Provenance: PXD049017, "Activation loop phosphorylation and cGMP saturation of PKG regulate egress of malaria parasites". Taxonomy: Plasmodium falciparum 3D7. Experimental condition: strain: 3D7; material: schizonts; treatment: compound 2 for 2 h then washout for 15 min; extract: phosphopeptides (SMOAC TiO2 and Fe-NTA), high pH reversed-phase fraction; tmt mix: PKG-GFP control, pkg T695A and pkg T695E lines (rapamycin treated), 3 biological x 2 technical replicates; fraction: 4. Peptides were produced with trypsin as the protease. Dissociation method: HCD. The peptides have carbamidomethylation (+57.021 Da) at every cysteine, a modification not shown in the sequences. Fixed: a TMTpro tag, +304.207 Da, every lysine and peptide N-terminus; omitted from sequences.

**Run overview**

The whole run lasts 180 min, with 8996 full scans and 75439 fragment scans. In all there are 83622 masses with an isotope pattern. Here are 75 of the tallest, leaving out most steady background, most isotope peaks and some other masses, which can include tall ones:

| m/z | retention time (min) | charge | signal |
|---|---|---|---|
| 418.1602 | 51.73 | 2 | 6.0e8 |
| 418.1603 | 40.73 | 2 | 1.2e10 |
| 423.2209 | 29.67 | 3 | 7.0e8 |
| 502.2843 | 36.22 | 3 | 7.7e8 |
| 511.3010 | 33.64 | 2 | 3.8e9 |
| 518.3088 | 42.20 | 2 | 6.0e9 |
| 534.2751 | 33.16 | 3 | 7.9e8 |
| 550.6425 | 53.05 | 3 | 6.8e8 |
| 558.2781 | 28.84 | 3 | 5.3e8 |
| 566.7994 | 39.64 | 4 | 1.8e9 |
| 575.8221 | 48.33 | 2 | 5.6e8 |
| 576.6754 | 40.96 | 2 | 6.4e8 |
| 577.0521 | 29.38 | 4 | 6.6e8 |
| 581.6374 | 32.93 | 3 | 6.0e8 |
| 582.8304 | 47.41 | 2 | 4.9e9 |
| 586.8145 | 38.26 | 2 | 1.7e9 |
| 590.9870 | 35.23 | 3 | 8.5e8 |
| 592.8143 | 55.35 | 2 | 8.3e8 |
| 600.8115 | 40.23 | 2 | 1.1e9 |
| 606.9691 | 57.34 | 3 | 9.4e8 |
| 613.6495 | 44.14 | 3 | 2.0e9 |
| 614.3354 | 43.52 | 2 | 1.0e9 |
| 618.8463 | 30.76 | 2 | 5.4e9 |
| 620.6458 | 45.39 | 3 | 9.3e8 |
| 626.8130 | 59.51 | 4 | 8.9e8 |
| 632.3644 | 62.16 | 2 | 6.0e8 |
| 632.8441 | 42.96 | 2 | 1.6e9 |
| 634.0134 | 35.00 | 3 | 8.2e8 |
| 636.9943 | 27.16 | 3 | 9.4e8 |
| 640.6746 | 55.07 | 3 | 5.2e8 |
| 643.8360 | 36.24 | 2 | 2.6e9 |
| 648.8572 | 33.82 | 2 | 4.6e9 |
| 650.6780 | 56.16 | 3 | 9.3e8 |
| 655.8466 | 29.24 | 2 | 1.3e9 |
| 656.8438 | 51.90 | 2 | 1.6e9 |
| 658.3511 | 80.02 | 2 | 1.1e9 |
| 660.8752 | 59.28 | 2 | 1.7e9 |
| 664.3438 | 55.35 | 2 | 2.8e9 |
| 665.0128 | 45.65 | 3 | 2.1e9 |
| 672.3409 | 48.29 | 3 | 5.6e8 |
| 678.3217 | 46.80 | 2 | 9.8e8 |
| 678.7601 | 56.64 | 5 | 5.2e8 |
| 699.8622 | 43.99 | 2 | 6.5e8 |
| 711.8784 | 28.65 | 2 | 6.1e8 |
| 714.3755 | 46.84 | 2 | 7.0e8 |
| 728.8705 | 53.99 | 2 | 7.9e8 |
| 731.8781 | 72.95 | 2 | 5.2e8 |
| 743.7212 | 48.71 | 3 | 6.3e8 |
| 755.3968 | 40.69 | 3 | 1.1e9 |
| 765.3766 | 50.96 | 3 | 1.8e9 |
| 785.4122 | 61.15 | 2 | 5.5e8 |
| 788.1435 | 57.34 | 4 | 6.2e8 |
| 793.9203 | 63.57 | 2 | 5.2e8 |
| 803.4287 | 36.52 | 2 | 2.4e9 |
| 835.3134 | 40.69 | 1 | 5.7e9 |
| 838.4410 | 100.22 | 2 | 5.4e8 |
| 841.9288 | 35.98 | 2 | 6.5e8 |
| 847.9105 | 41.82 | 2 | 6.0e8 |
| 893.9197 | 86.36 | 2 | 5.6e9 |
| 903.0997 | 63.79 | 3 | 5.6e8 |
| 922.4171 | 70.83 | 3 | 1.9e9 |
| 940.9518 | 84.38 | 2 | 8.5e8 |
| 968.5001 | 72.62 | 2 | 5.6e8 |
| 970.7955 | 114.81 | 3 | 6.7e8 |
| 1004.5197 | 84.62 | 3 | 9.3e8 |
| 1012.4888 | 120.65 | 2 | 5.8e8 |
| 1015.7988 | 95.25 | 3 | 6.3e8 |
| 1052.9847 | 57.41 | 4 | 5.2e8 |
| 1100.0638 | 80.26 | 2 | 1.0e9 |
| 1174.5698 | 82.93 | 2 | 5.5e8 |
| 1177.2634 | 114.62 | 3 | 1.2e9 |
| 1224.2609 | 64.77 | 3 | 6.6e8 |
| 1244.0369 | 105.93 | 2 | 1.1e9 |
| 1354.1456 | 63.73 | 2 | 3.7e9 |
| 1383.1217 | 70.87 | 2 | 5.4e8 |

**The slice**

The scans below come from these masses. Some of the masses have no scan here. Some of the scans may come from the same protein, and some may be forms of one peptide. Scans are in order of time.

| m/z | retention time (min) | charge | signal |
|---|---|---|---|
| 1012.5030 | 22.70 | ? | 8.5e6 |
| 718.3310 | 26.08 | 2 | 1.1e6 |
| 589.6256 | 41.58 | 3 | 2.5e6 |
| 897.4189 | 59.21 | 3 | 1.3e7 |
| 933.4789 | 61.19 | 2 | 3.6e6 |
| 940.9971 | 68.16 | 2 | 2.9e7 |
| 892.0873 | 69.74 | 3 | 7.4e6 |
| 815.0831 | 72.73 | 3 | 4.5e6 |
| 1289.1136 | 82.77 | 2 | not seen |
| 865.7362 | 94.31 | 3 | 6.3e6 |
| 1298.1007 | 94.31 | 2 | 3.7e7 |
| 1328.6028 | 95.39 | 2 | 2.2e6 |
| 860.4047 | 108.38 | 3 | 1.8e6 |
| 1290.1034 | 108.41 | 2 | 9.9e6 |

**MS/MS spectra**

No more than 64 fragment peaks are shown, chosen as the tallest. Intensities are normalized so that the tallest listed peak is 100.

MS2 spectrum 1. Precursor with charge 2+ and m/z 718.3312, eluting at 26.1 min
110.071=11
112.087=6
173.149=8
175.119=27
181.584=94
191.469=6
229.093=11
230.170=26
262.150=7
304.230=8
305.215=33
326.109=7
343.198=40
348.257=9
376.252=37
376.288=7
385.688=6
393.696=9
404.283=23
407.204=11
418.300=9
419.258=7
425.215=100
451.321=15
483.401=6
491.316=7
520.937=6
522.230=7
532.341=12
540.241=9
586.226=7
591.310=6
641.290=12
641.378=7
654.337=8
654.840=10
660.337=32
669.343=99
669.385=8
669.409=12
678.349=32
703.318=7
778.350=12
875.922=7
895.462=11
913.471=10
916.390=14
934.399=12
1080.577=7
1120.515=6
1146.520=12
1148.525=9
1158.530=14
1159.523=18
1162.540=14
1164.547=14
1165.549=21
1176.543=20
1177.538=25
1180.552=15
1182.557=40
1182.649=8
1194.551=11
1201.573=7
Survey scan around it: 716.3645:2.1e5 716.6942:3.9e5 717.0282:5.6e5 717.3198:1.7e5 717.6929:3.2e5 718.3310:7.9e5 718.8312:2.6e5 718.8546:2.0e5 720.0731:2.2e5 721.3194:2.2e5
Likeliest peptide: VSS[Phospho]HTDYSR
Match confidence: fairly confident
Other possibilities: nothing close
From: Inner membrane complex protein 1f, putative (PF3D7_1351700, A0A5K1K988)
Fragment annotation: {"110.071": "immonium H", "112.087": "immonium R-NH3", "175.119": "y1", "262.150": "y2", "305.215": "tag ion", "376.288": "a1", "404.283": "b1", "407.204": "y3-H2O", "425.215": "y3", "491.316": "b2", "522.230": "y4-H2O", "540.241": "y4", "641.290": "y5", "669.343": "p-H3PO4 2+", "778.350": "y6", "913.471": "b6-H3PO4", "934.399": "y8-H3PO4"}

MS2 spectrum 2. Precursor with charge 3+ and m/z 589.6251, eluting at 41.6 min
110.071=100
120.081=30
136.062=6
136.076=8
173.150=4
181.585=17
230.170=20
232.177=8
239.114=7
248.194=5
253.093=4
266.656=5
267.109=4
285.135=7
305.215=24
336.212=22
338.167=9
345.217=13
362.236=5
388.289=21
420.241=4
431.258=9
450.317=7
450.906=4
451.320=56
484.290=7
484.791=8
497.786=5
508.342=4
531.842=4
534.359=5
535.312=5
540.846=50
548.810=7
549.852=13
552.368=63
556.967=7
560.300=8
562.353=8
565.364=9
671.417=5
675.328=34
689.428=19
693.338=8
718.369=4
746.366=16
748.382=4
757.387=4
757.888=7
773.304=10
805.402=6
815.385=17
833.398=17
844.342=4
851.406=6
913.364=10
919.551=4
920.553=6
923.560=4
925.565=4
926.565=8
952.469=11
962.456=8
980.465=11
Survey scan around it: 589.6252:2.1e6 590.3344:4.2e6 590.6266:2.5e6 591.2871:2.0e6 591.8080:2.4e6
Likeliest peptide: GS[Phospho]EDASFHTK
Match confidence: confident
Other possibilities: nothing close
From: Inner membrane complex protein 1f, putative (PF3D7_1351700, A0A5K1K988)
Fragment annotation: {"110.071": "immonium H", "120.081": "immonium F", "239.114": "int(HT)", "285.135": "int(FH)", "305.215": "tag ion", "336.212": "y3-H2O 2+", "345.217": "y3 2+", "362.236": "b1", "431.258": "b2-H3PO4", "451.320": "y1", "497.786": "y6 2+", "534.359": "y2-H2O", "552.368": "y2", "556.967": "p-H3PO4 3+", "560.300": "b3-H3PO4", "671.417": "y3-H2O", "675.328": "b4-H3PO4", "689.428": "y3", "746.366": "b5-H3PO4", "773.304": "b4", "833.398": "b6-H3PO4", "844.342": "b5", "913.364": "b6-H2O", "980.465": "b7-H3PO4"}

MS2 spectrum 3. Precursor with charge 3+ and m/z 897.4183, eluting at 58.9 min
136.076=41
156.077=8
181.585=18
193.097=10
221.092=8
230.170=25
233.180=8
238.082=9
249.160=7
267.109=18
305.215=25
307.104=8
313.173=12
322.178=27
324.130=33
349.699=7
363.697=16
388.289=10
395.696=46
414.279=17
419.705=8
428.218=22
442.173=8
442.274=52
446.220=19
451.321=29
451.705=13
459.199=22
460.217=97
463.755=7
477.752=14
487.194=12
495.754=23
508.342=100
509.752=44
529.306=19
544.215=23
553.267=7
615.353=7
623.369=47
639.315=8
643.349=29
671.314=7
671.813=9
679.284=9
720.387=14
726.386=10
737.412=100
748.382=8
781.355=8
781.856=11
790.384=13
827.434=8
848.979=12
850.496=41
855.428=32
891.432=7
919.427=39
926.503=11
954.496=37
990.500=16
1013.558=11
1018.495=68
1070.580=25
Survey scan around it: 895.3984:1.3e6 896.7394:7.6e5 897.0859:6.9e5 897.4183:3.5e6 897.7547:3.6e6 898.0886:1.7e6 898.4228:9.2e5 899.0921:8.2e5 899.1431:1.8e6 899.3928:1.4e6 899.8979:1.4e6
Likeliest peptide: HSNM[Oxidation]EVSS[Phospho]QGYGYINDGK
Match confidence: leaning
Other possibilities: HSNM[Oxidation]EVSSQGY[Phospho]GYINDGK (doubtful)
Positional isomers that this scan does not fully resolve.
From: Inner membrane complex protein 1f, putative (PF3D7_1351700, A0A5K1K988)
Fragment annotation under the best match: {"136.076": "immonium Y", "193.097": "int(GY-CO)", "221.092": "int(GY)", "305.215": "tag ion", "313.173": "b3-H2O 2+", "322.178": "b3 2+", "395.696": "b4 2+", "414.279": "a1", "442.274": "b1", "451.321": "y1", "451.705": "b5-NH3 2+", "460.217": "b5 2+", "508.342": "y2", "509.752": "b6 2+", "529.306": "b2", "553.267": "b7 2+", "615.353": "a3", "623.369": "y3", "643.349": "b3", "720.387": "y4-NH3", "726.386": "b4-CH4SO", "737.412": "y4", "790.384": "b4", "850.496": "y5", "855.428": "b5-CH4SO", "891.432": "a5", "919.427": "b5", "954.496": "b6-CH4SO", "990.500": "a6", "1013.558": "y6", "1018.495": "b6", "1070.580": "y7"}

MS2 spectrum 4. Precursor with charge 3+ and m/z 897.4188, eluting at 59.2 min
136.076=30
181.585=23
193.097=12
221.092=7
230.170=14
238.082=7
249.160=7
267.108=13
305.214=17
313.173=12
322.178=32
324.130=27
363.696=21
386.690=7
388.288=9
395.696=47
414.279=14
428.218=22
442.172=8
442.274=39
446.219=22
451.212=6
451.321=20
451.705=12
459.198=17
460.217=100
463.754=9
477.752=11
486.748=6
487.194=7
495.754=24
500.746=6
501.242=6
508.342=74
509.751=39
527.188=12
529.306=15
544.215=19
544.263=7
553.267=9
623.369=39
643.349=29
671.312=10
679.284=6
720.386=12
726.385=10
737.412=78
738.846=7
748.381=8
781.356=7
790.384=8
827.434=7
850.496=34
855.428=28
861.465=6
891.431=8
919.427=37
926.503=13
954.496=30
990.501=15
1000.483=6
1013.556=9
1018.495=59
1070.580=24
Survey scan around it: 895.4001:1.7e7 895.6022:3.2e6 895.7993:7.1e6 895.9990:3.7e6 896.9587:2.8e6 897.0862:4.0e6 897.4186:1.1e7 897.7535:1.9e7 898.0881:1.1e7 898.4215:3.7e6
Likeliest peptide: HSNM[Oxidation]EVSS[Phospho]QGYGYINDGK
Match confidence: tentative
Other possibilities: HSNM[Oxidation]EVS[Phospho]SQGYGYINDGK (doubtful); HSNM[Oxidation]EVSSQGY[Phospho]GYINDGK (doubtful)
Positional isomers that this scan does not fully resolve.
From: Inner membrane complex protein 1f, putative (PF3D7_1351700, A0A5K1K988)
Fragment annotation under the best match: {"136.076": "immonium Y", "193.097": "int(GY-CO)", "221.092": "int(GY)", "305.214": "tag ion", "313.173": "b3-H2O 2+", "322.178": "b3 2+", "386.690": "b4-H2O 2+", "395.696": "b4 2+", "414.279": "a1", "442.274": "b1", "451.212": "b5-H2O 2+", "451.321": "y1", "451.705": "b5-NH3 2+", "460.217": "b5 2+", "500.746": "b6-H2O 2+", "501.242": "b6-NH3 2+", "508.342": "y2", "509.751": "b6 2+", "529.306": "b2", "544.263": "b7-H2O 2+", "553.267": "b7 2+", "623.369": "y3", "643.349": "b3", "720.386": "y4-NH3", "726.385": "b4-CH4SO", "737.412": "y4", "790.384": "b4", "850.496": "y5", "855.428": "b5-CH4SO", "891.431": "a5", "919.427": "b5", "954.496": "b6-CH4SO", "990.501": "a6", "1000.483": "b6-H2O", "1013.556": "y6", "1018.495": "b6", "1070.580": "y7"}

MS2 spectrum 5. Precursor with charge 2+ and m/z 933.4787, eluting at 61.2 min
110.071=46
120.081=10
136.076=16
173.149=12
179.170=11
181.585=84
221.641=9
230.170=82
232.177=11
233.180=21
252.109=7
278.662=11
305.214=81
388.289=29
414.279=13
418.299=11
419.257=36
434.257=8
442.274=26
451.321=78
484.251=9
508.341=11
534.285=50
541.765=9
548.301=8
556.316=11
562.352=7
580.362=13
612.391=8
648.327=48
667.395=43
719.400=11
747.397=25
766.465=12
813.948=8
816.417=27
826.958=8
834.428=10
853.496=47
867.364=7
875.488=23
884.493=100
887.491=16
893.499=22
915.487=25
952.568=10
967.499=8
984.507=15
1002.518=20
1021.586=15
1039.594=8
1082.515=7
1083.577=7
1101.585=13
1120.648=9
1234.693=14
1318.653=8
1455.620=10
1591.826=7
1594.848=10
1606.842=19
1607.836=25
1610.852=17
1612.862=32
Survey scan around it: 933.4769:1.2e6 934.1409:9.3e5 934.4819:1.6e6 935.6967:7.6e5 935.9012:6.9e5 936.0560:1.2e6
Likeliest peptide: NDNVS[Phospho]VSVSEK
Match confidence: confident
Other possibilities: nothing close
From: Inner membrane complex protein 1f, putative (PF3D7_1351700, A0A5K1K988)
Fragment annotation: {"305.214": "tag ion", "419.257": "b1", "451.321": "y1", "534.285": "b2", "562.352": "y2-H2O", "580.362": "y2", "648.327": "b3", "667.395": "y3", "719.400": "a4", "747.397": "b4", "766.465": "y4", "816.417": "b5-H3PO4", "853.496": "y5", "884.493": "p-H3PO4 2+", "915.487": "b6-H3PO4", "952.568": "y6", "1002.518": "b7-H3PO4", "1021.586": "y7-H3PO4", "1101.585": "b8-H3PO4", "1120.648": "y8-H3PO4", "1234.693": "y9-H3PO4"}

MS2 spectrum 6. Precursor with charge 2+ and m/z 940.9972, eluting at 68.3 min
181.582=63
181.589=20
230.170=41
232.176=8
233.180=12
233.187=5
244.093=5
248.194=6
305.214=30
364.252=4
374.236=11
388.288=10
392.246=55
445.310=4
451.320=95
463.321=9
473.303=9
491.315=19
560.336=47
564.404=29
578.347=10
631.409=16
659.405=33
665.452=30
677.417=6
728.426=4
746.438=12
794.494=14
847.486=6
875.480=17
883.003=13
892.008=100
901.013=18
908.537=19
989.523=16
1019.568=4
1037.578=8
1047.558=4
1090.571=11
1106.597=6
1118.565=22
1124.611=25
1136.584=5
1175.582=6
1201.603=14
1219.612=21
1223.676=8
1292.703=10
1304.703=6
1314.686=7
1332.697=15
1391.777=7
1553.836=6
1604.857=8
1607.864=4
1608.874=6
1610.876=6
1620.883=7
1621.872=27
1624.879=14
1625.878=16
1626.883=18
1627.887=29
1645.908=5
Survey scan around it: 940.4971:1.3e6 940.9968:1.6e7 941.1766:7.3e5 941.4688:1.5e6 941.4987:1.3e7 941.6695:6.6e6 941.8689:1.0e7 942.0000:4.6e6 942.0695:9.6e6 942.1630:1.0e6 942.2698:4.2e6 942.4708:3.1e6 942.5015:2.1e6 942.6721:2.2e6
Likeliest peptide: SVSVS[Phospho]ENETIK
Match confidence: tentative
Other possibilities: SVS[Phospho]VSENETIK (tentative)
Positional isomers that this scan does not fully resolve.
From: Inner membrane complex protein 1f, putative (PF3D7_1351700, A0A5K1K988)
Fragment annotation under the best match: {"244.093": "int(EN)", "305.214": "tag ion", "364.252": "a1", "392.246": "b1", "451.320": "y1", "463.321": "a2", "473.303": "b2-H2O", "491.315": "b2", "560.336": "b3-H2O", "564.404": "y2", "578.347": "b3", "659.405": "b4-H2O", "665.452": "y3", "677.417": "b4", "746.438": "b5-H3PO4", "794.494": "y4", "875.480": "b6-H3PO4", "892.008": "p-H3PO4 2+", "908.537": "y5", "989.523": "b7-H3PO4", "1019.568": "y6-H2O", "1037.578": "y6", "1106.597": "y7-H3PO4", "1118.565": "b8-H3PO4", "1219.612": "b9-H3PO4", "1292.703": "y9-H3PO4", "1332.697": "b10-H3PO4", "1391.777": "y10-H3PO4"}

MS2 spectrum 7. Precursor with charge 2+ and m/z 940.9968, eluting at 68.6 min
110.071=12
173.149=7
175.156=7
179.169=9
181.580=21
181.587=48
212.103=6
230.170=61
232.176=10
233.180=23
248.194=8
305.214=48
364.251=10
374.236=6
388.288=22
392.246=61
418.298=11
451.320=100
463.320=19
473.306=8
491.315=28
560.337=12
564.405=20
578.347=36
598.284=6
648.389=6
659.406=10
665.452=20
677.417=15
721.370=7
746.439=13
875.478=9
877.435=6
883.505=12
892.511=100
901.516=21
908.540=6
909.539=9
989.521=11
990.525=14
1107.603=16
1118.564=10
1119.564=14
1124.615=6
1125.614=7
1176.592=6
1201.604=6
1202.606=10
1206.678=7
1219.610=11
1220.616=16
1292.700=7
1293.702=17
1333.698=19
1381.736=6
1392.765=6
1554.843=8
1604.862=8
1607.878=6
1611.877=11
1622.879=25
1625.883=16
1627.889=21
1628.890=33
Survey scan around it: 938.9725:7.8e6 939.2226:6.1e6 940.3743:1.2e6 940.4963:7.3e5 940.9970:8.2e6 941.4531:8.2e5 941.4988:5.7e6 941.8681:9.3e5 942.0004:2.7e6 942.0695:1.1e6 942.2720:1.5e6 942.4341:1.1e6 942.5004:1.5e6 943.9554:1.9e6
Likeliest peptide: SVSVS[Phospho]ENETIK
Match confidence: confident
Other possibilities: nothing close
From: Inner membrane complex protein 1f, putative (PF3D7_1351700, A0A5K1K988)
Fragment annotation: {"305.214": "tag ion", "364.251": "a1", "392.246": "b1", "451.320": "y1", "463.320": "a2", "473.306": "b2-H2O", "491.315": "b2", "560.337": "b3-H2O", "564.405": "y2", "578.347": "b3", "659.406": "b4-H2O", "665.452": "y3", "677.417": "b4", "746.439": "b5-H3PO4", "875.478": "b6-H3PO4", "908.540": "y5", "989.521": "b7-H3PO4", "990.525": "b7-H3PO4 13C", "1118.564": "b8-H3PO4", "1119.564": "b8-H3PO4 13C", "1219.610": "b9-H3PO4", "1220.616": "b9-H3PO4 13C", "1292.700": "y9-H3PO4"}

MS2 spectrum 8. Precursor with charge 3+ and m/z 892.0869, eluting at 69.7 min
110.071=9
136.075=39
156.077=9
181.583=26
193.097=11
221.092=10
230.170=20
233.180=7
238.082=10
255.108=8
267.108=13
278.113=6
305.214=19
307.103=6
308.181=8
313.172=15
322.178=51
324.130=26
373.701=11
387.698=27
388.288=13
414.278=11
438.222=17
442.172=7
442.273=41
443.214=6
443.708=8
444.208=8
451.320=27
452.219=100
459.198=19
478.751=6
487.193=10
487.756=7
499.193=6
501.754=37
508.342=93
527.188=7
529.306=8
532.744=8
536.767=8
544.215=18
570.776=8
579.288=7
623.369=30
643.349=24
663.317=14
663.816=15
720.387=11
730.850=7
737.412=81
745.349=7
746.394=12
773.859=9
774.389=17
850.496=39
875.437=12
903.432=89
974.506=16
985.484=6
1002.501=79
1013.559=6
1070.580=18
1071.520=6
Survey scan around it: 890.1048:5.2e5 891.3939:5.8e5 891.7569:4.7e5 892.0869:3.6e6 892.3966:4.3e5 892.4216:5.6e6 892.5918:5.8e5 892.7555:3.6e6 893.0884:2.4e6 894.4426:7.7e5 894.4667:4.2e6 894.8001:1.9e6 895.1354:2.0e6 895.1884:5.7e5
Likeliest peptide: HSNMEVSS[Phospho]QGYGYINDGK
Match confidence: tentative
Other possibilities: HSNMEVS[Phospho]SQGYGYINDGK (doubtful); HSNMEVSSQGY[Phospho]GYINDGK (doubtful)
Positional isomers that this scan does not fully resolve.
From: Inner membrane complex protein 1f, putative (PF3D7_1351700, A0A5K1K988)
Fragment annotation under the best match: {"110.071": "immonium H", "136.075": "immonium Y", "193.097": "int(GY-CO)", "221.092": "int(GY)", "278.113": "int(GYG)", "305.214": "tag ion", "313.172": "b3-H2O 2+", "322.178": "b3 2+", "387.698": "b4 2+", "414.278": "a1", "442.273": "b1", "443.214": "b5-H2O 2+", "443.708": "b5-NH3 2+", "444.208": "b5-NH3 2+ 13C", "451.320": "y1", "452.219": "b5 2+", "501.754": "b6 2+", "508.342": "y2", "529.306": "b2", "623.369": "y3", "643.349": "b3", "720.387": "y4-NH3", "737.412": "y4", "746.394": "a4", "774.389": "b4", "850.496": "y5", "875.437": "a5", "903.432": "b5", "974.506": "a6", "1002.501": "b6", "1013.559": "y6", "1070.580": "y7", "1071.520": "b7-H2O"}

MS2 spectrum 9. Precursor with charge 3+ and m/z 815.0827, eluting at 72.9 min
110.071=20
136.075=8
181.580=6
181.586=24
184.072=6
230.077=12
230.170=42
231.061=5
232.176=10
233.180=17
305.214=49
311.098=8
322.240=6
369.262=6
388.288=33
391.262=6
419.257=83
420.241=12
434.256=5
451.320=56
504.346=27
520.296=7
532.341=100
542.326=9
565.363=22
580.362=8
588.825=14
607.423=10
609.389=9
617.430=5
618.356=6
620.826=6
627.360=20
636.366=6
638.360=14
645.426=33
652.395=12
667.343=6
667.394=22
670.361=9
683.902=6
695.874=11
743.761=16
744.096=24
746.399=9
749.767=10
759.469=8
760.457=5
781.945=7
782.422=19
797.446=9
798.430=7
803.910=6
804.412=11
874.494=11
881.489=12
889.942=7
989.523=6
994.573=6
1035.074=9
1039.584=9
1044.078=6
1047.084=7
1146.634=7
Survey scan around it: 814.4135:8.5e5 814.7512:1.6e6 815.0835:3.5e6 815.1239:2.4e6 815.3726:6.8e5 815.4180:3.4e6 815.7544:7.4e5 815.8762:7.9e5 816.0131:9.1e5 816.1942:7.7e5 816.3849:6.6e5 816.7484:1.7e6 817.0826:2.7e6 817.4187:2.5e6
Likeliest peptide: KYS[Phospho]NS[Phospho]TIVDSEK
Match confidence: tentative
Other possibilities: KYS[Phospho]NST[Phospho]IVDSEK (doubtful)
Positional isomers that this scan does not fully resolve.
From: Inner membrane complex protein 1f, putative (PF3D7_1351700, A0A5K1K988), if the peptide is right
Fragment annotation under the best match: {"136.075": "immonium Y", "305.214": "tag ion", "369.262": "b1 2+", "451.320": "y1", "542.326": "b4-H3PO4 2+", "580.362": "y2", "667.394": "y3", "782.422": "y4", "881.489": "y5", "994.573": "y6", "1039.584": "a3"}

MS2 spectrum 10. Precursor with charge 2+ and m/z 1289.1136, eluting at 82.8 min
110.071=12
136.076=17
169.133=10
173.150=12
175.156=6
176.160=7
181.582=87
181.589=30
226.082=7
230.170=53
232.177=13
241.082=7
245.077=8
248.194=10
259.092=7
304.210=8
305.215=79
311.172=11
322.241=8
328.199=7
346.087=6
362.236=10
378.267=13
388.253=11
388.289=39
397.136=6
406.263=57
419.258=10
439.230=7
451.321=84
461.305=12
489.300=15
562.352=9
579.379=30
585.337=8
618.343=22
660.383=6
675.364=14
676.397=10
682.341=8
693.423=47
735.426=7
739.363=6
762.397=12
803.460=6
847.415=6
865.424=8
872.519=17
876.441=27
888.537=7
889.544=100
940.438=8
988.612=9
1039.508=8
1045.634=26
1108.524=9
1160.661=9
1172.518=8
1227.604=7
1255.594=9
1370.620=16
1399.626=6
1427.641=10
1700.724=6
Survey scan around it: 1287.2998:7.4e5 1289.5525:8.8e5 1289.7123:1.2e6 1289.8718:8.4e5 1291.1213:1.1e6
Likeliest peptide: TM[Oxidation]EGSNY[Phospho]SFN[Deamidated]GVPVNQK
Match confidence: fairly confident
Other possibilities: nothing close
From: Inner membrane complex protein 1f, putative (PF3D7_1351700, A0A5K1K988)
Fragment annotation: {"136.076": "immonium Y", "305.215": "tag ion", "311.172": "int(PVN)", "378.267": "a1", "406.263": "b1", "439.230": "int(PVNQ)", "451.321": "y1", "489.300": "b2-CH4SO", "562.352": "y2-NH3", "579.379": "y2", "618.343": "b3-CH4SO", "675.364": "b4-CH4SO", "676.397": "y3-NH3", "682.341": "b3", "693.423": "y3", "739.363": "b4", "762.397": "b5-CH4SO", "872.519": "y5-NH3", "876.441": "b6-CH4SO", "889.544": "y5", "940.438": "b6", "988.612": "y6", "1045.634": "y7", "1160.661": "y8"}

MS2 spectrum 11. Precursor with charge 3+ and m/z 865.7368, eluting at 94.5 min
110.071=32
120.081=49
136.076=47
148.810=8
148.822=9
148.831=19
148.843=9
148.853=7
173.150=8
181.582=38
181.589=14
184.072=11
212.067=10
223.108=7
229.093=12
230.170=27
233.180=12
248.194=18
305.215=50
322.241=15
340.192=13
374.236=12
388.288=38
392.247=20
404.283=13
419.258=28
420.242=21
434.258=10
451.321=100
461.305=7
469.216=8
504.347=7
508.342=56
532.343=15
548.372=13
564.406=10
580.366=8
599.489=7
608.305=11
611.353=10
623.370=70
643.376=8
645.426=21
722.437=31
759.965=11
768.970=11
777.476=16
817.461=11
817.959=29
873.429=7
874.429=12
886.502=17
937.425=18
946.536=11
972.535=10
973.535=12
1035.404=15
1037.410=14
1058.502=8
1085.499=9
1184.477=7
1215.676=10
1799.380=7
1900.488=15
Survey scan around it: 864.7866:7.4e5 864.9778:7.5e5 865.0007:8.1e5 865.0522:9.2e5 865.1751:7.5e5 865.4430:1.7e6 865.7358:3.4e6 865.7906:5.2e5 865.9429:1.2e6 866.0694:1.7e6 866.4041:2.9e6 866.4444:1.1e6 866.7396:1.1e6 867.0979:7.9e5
Likeliest peptide: SM[Oxidation]S[Phospho]VDDFVNNNSYVDGK
Match confidence: fairly confident
Other possibilities: nothing close
From: Inner membrane complex protein 1f, putative (PF3D7_1351700, A0A5K1K988)
Fragment annotation: {"120.081": "immonium F", "136.076": "immonium Y", "305.215": "tag ion", "392.247": "b1", "451.321": "y1", "508.342": "y2", "608.305": "b3-H3PO4", "623.370": "y3", "722.437": "y4", "937.425": "b6-H3PO4", "972.535": "y6", "973.535": "y6 13C", "1035.404": "b6"}

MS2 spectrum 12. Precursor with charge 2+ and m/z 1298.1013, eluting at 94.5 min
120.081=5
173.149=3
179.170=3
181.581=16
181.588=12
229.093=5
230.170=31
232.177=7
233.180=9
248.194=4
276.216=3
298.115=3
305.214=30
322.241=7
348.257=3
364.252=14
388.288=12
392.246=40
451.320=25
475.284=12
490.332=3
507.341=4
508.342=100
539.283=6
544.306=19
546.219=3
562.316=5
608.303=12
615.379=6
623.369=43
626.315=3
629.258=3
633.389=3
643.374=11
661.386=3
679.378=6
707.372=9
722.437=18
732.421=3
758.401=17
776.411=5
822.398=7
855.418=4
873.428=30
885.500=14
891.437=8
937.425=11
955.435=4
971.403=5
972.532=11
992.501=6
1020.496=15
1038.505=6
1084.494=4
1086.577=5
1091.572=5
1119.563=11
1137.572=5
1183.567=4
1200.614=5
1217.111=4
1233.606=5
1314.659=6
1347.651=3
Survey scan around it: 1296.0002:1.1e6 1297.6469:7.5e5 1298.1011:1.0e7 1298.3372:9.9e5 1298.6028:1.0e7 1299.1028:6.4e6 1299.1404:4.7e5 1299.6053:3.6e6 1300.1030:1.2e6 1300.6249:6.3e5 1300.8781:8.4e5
The same neutral mass as scan 11, at another charge and at about the same time. Shared peaks include scan 11's b1, y1, y2, y3, y4 and y6.
Likeliest peptide: SM[Oxidation]S[Phospho]VDDFVNNNSYVDGK
Match confidence: confident
Other possibilities: nothing close
From: Inner membrane complex protein 1f, putative (PF3D7_1351700, A0A5K1K988)
Fragment annotation: {"120.081": "immonium F", "229.093": "int(NN)", "305.214": "tag ion", "364.252": "a1", "392.246": "b1", "451.320": "y1", "475.284": "b2-CH4SO", "490.332": "y2-H2O", "508.342": "y2", "539.283": "b2", "608.303": "b3-H3PO4", "623.369": "y3", "707.372": "y10 2+", "722.437": "y4", "822.398": "b5-H3PO4", "885.500": "y5", "937.425": "b6-H3PO4", "971.403": "b6-CH4SO", "972.532": "y6", "1084.494": "b7-H3PO4", "1086.577": "y7", "1183.567": "b8-H3PO4", "1200.614": "y8", "1314.659": "y9"}

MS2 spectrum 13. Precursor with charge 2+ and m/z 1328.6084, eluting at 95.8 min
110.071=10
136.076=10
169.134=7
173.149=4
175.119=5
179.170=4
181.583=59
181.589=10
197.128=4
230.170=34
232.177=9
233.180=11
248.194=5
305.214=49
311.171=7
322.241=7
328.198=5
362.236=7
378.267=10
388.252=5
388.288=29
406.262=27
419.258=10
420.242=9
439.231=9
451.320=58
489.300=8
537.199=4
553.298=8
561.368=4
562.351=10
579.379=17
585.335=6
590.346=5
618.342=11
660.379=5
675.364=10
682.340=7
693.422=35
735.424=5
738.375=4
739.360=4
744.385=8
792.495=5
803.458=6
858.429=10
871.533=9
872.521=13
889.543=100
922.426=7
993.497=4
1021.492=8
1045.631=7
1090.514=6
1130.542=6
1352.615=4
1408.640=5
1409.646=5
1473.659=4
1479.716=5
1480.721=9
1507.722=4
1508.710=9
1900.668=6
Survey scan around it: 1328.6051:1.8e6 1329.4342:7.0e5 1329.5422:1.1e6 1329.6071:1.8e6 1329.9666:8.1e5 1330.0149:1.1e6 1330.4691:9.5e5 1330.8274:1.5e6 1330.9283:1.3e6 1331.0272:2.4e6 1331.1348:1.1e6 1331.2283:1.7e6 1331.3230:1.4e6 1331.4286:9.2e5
Relative to scan 10, this peptide measures about 78.99 Da heavier. Recurring here: scan 10's b1, b3, b4, y1, y2, y3, y5 and y7.
Likeliest peptide: TM[Oxidation]EGS[Phospho]NYS[Phospho]FNGVPVNQK
Match confidence: tentative
Other possibilities: TM[Oxidation]EGS[Phospho]NY[Phospho]SFNGVPVNQK (doubtful); TM[Oxidation]EGSNY[Phospho]S[Phospho]FNGVPVNQK (doubtful)
Positional isomers that this scan does not fully resolve.
From: Inner membrane complex protein 1f, putative (PF3D7_1351700, A0A5K1K988)
Fragment annotation under the best match: {"136.076": "immonium Y", "169.134": "int(VP-CO)", "197.128": "int(VP)", "305.214": "tag ion", "311.171": "int(PVN)", "378.267": "a1", "406.262": "b1", "439.231": "int(PVNQ)", "451.320": "y1", "489.300": "b2-CH4SO", "553.298": "b2", "561.368": "y2-H2O", "562.351": "y2-NH3", "579.379": "y2", "618.342": "b3-CH4SO", "675.364": "b4-CH4SO", "682.340": "b3", "693.422": "y3", "739.360": "b4", "792.495": "y4", "872.521": "y5-NH3", "889.543": "y5", "922.426": "b6-H3PO4", "1045.631": "y7"}

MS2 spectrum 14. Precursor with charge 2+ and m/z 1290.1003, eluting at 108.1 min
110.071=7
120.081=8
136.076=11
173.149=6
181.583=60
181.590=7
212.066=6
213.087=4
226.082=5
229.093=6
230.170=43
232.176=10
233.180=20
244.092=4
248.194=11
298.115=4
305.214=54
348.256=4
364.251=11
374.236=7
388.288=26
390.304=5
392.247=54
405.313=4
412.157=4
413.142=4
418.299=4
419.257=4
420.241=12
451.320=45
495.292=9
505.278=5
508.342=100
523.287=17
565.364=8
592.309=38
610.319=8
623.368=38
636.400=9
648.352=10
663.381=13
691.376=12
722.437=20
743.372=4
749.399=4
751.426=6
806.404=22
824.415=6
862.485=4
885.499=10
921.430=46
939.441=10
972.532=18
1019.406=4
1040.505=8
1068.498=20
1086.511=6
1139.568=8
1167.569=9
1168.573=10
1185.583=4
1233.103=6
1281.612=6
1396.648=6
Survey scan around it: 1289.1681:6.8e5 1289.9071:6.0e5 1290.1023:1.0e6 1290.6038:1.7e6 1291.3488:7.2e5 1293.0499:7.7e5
Relative to scan 12, this peptide measures about 16.00 Da lighter. The peaks in common include that scan's b1, y1, y2, y3, y4, y5 and y6. Shifted by that mass: scan 12's b2 to 523.287.
Likeliest peptide: SMS[Phospho]VDDFVNNNSYVDGK
Match confidence: confident
Other possibilities: nothing close
From: Inner membrane complex protein 1f, putative (PF3D7_1351700, A0A5K1K988)
Fragment annotation: {"120.081": "immonium F", "136.076": "immonium Y", "229.093": "int(NN)", "305.214": "tag ion", "364.251": "a1", "392.247": "b1", "451.320": "y1", "495.292": "a2", "505.278": "b2-H2O", "508.342": "y2", "523.287": "b2", "592.309": "b3-H3PO4", "623.368": "y3", "691.376": "b4-H3PO4", "722.437": "y4", "806.404": "b5-H3PO4", "885.499": "y5", "921.430": "b6-H3PO4", "972.532": "y6", "1019.406": "b6", "1068.498": "b7-H3PO4", "1167.569": "b8-H3PO4", "1168.573": "b8-H3PO4 13C"}

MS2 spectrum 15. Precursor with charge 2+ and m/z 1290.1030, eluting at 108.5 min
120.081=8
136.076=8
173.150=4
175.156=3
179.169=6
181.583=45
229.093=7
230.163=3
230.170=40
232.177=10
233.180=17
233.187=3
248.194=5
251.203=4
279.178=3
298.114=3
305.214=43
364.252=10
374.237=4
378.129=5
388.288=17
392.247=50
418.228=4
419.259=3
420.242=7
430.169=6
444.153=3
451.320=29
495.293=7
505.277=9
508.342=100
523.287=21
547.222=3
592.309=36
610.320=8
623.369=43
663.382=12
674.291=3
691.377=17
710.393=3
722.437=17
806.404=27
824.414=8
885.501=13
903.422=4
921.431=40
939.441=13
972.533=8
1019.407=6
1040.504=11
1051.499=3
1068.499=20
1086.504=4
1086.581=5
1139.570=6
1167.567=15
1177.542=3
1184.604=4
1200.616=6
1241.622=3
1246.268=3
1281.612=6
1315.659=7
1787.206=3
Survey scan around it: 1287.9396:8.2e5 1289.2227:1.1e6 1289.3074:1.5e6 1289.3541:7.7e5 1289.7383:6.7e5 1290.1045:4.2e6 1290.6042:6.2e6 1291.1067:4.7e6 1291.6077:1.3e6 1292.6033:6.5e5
Same precursor as scan 14 and at about the same time. The peaks in common include scan 14's b2, b6, y1, y2, y3, y4, y5 and y6.
Likeliest peptide: SMS[Phospho]VDDFVNNNSYVDGK
Match confidence: confident
Other possibilities: nothing close
From: Inner membrane complex protein 1f, putative (PF3D7_1351700, A0A5K1K988)
Fragment annotation: {"120.081": "immonium F", "136.076": "immonium Y", "229.093": "int(NN)", "305.214": "tag ion", "364.252": "a1", "378.129": "int(DDF)", "392.247": "b1", "430.169": "int(NNNS)", "451.320": "y1", "495.293": "a2", "505.277": "b2-H2O", "508.342": "y2", "523.287": "b2", "592.309": "b3-H3PO4", "623.369": "y3", "691.377": "b4-H3PO4", "722.437": "y4", "806.404": "b5-H3PO4", "885.501": "y5", "921.431": "b6-H3PO4", "972.533": "y6", "1019.407": "b6", "1068.499": "b7-H3PO4", "1086.581": "y7", "1167.567": "b8-H3PO4", "1200.616": "y8"}

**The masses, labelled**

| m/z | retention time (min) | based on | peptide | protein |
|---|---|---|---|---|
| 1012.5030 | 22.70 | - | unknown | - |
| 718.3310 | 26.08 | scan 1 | VSS[Phospho]HTDYSR | Inner membrane complex protein 1f, putative (A0A5K1K988) |
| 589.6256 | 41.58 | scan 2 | GS[Phospho]EDASFHTK | Inner membrane complex protein 1f, putative (A0A5K1K988) |
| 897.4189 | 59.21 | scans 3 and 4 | HSNM[Oxidation]EVSS[Phospho]QGYGYINDGK (site uncertain) | Inner membrane complex protein 1f, putative (A0A5K1K988) |
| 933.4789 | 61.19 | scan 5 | NDNVS[Phospho]VSVSEK | Inner membrane complex protein 1f, putative (A0A5K1K988) |
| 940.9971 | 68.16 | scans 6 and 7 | SVSVS[Phospho]ENETIK | Inner membrane complex protein 1f, putative (A0A5K1K988) |
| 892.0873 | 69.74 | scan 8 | HSNMEVSS[Phospho]QGYGYINDGK (site uncertain) | Inner membrane complex protein 1f, putative (A0A5K1K988) |
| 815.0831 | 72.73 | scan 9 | KYS[Phospho]NS[Phospho]TIVDSEK (uncertain) | Inner membrane complex protein 1f, putative (A0A5K1K988), if the peptide is right |
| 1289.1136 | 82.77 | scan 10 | TM[Oxidation]EGSNY[Phospho]SFN[Deamidated]GVPVNQK | Inner membrane complex protein 1f, putative (A0A5K1K988) |
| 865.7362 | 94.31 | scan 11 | SM[Oxidation]S[Phospho]VDDFVNNNSYVDGK | Inner membrane complex protein 1f, putative (A0A5K1K988) |
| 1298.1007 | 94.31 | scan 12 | SM[Oxidation]S[Phospho]VDDFVNNNSYVDGK | Inner membrane complex protein 1f, putative (A0A5K1K988) |
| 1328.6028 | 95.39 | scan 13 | TM[Oxidation]EGS[Phospho]NYS[Phospho]FNGVPVNQK (site uncertain) | Inner membrane complex protein 1f, putative (A0A5K1K988) |
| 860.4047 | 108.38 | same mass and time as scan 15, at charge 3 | SMS[Phospho]VDDFVNNNSYVDGK | Inner membrane complex protein 1f, putative (A0A5K1K988) |
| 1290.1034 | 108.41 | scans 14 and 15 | SMS[Phospho]VDDFVNNNSYVDGK | Inner membrane complex protein 1f, putative (A0A5K1K988) |

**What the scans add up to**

- Scans 1, 2, 3, 4, 5, 6, 7, 8, 10, 11, 12, 13, 14 and 15: 7 peptides of Inner membrane complex protein 1f, putative (PF3D7_1351700, A0A5K1K988). These scans cover residues 540-570, 886-902, 950-967, 984-993 and 1302-1318 of its 1318 residues. Scan 9 may belong here too.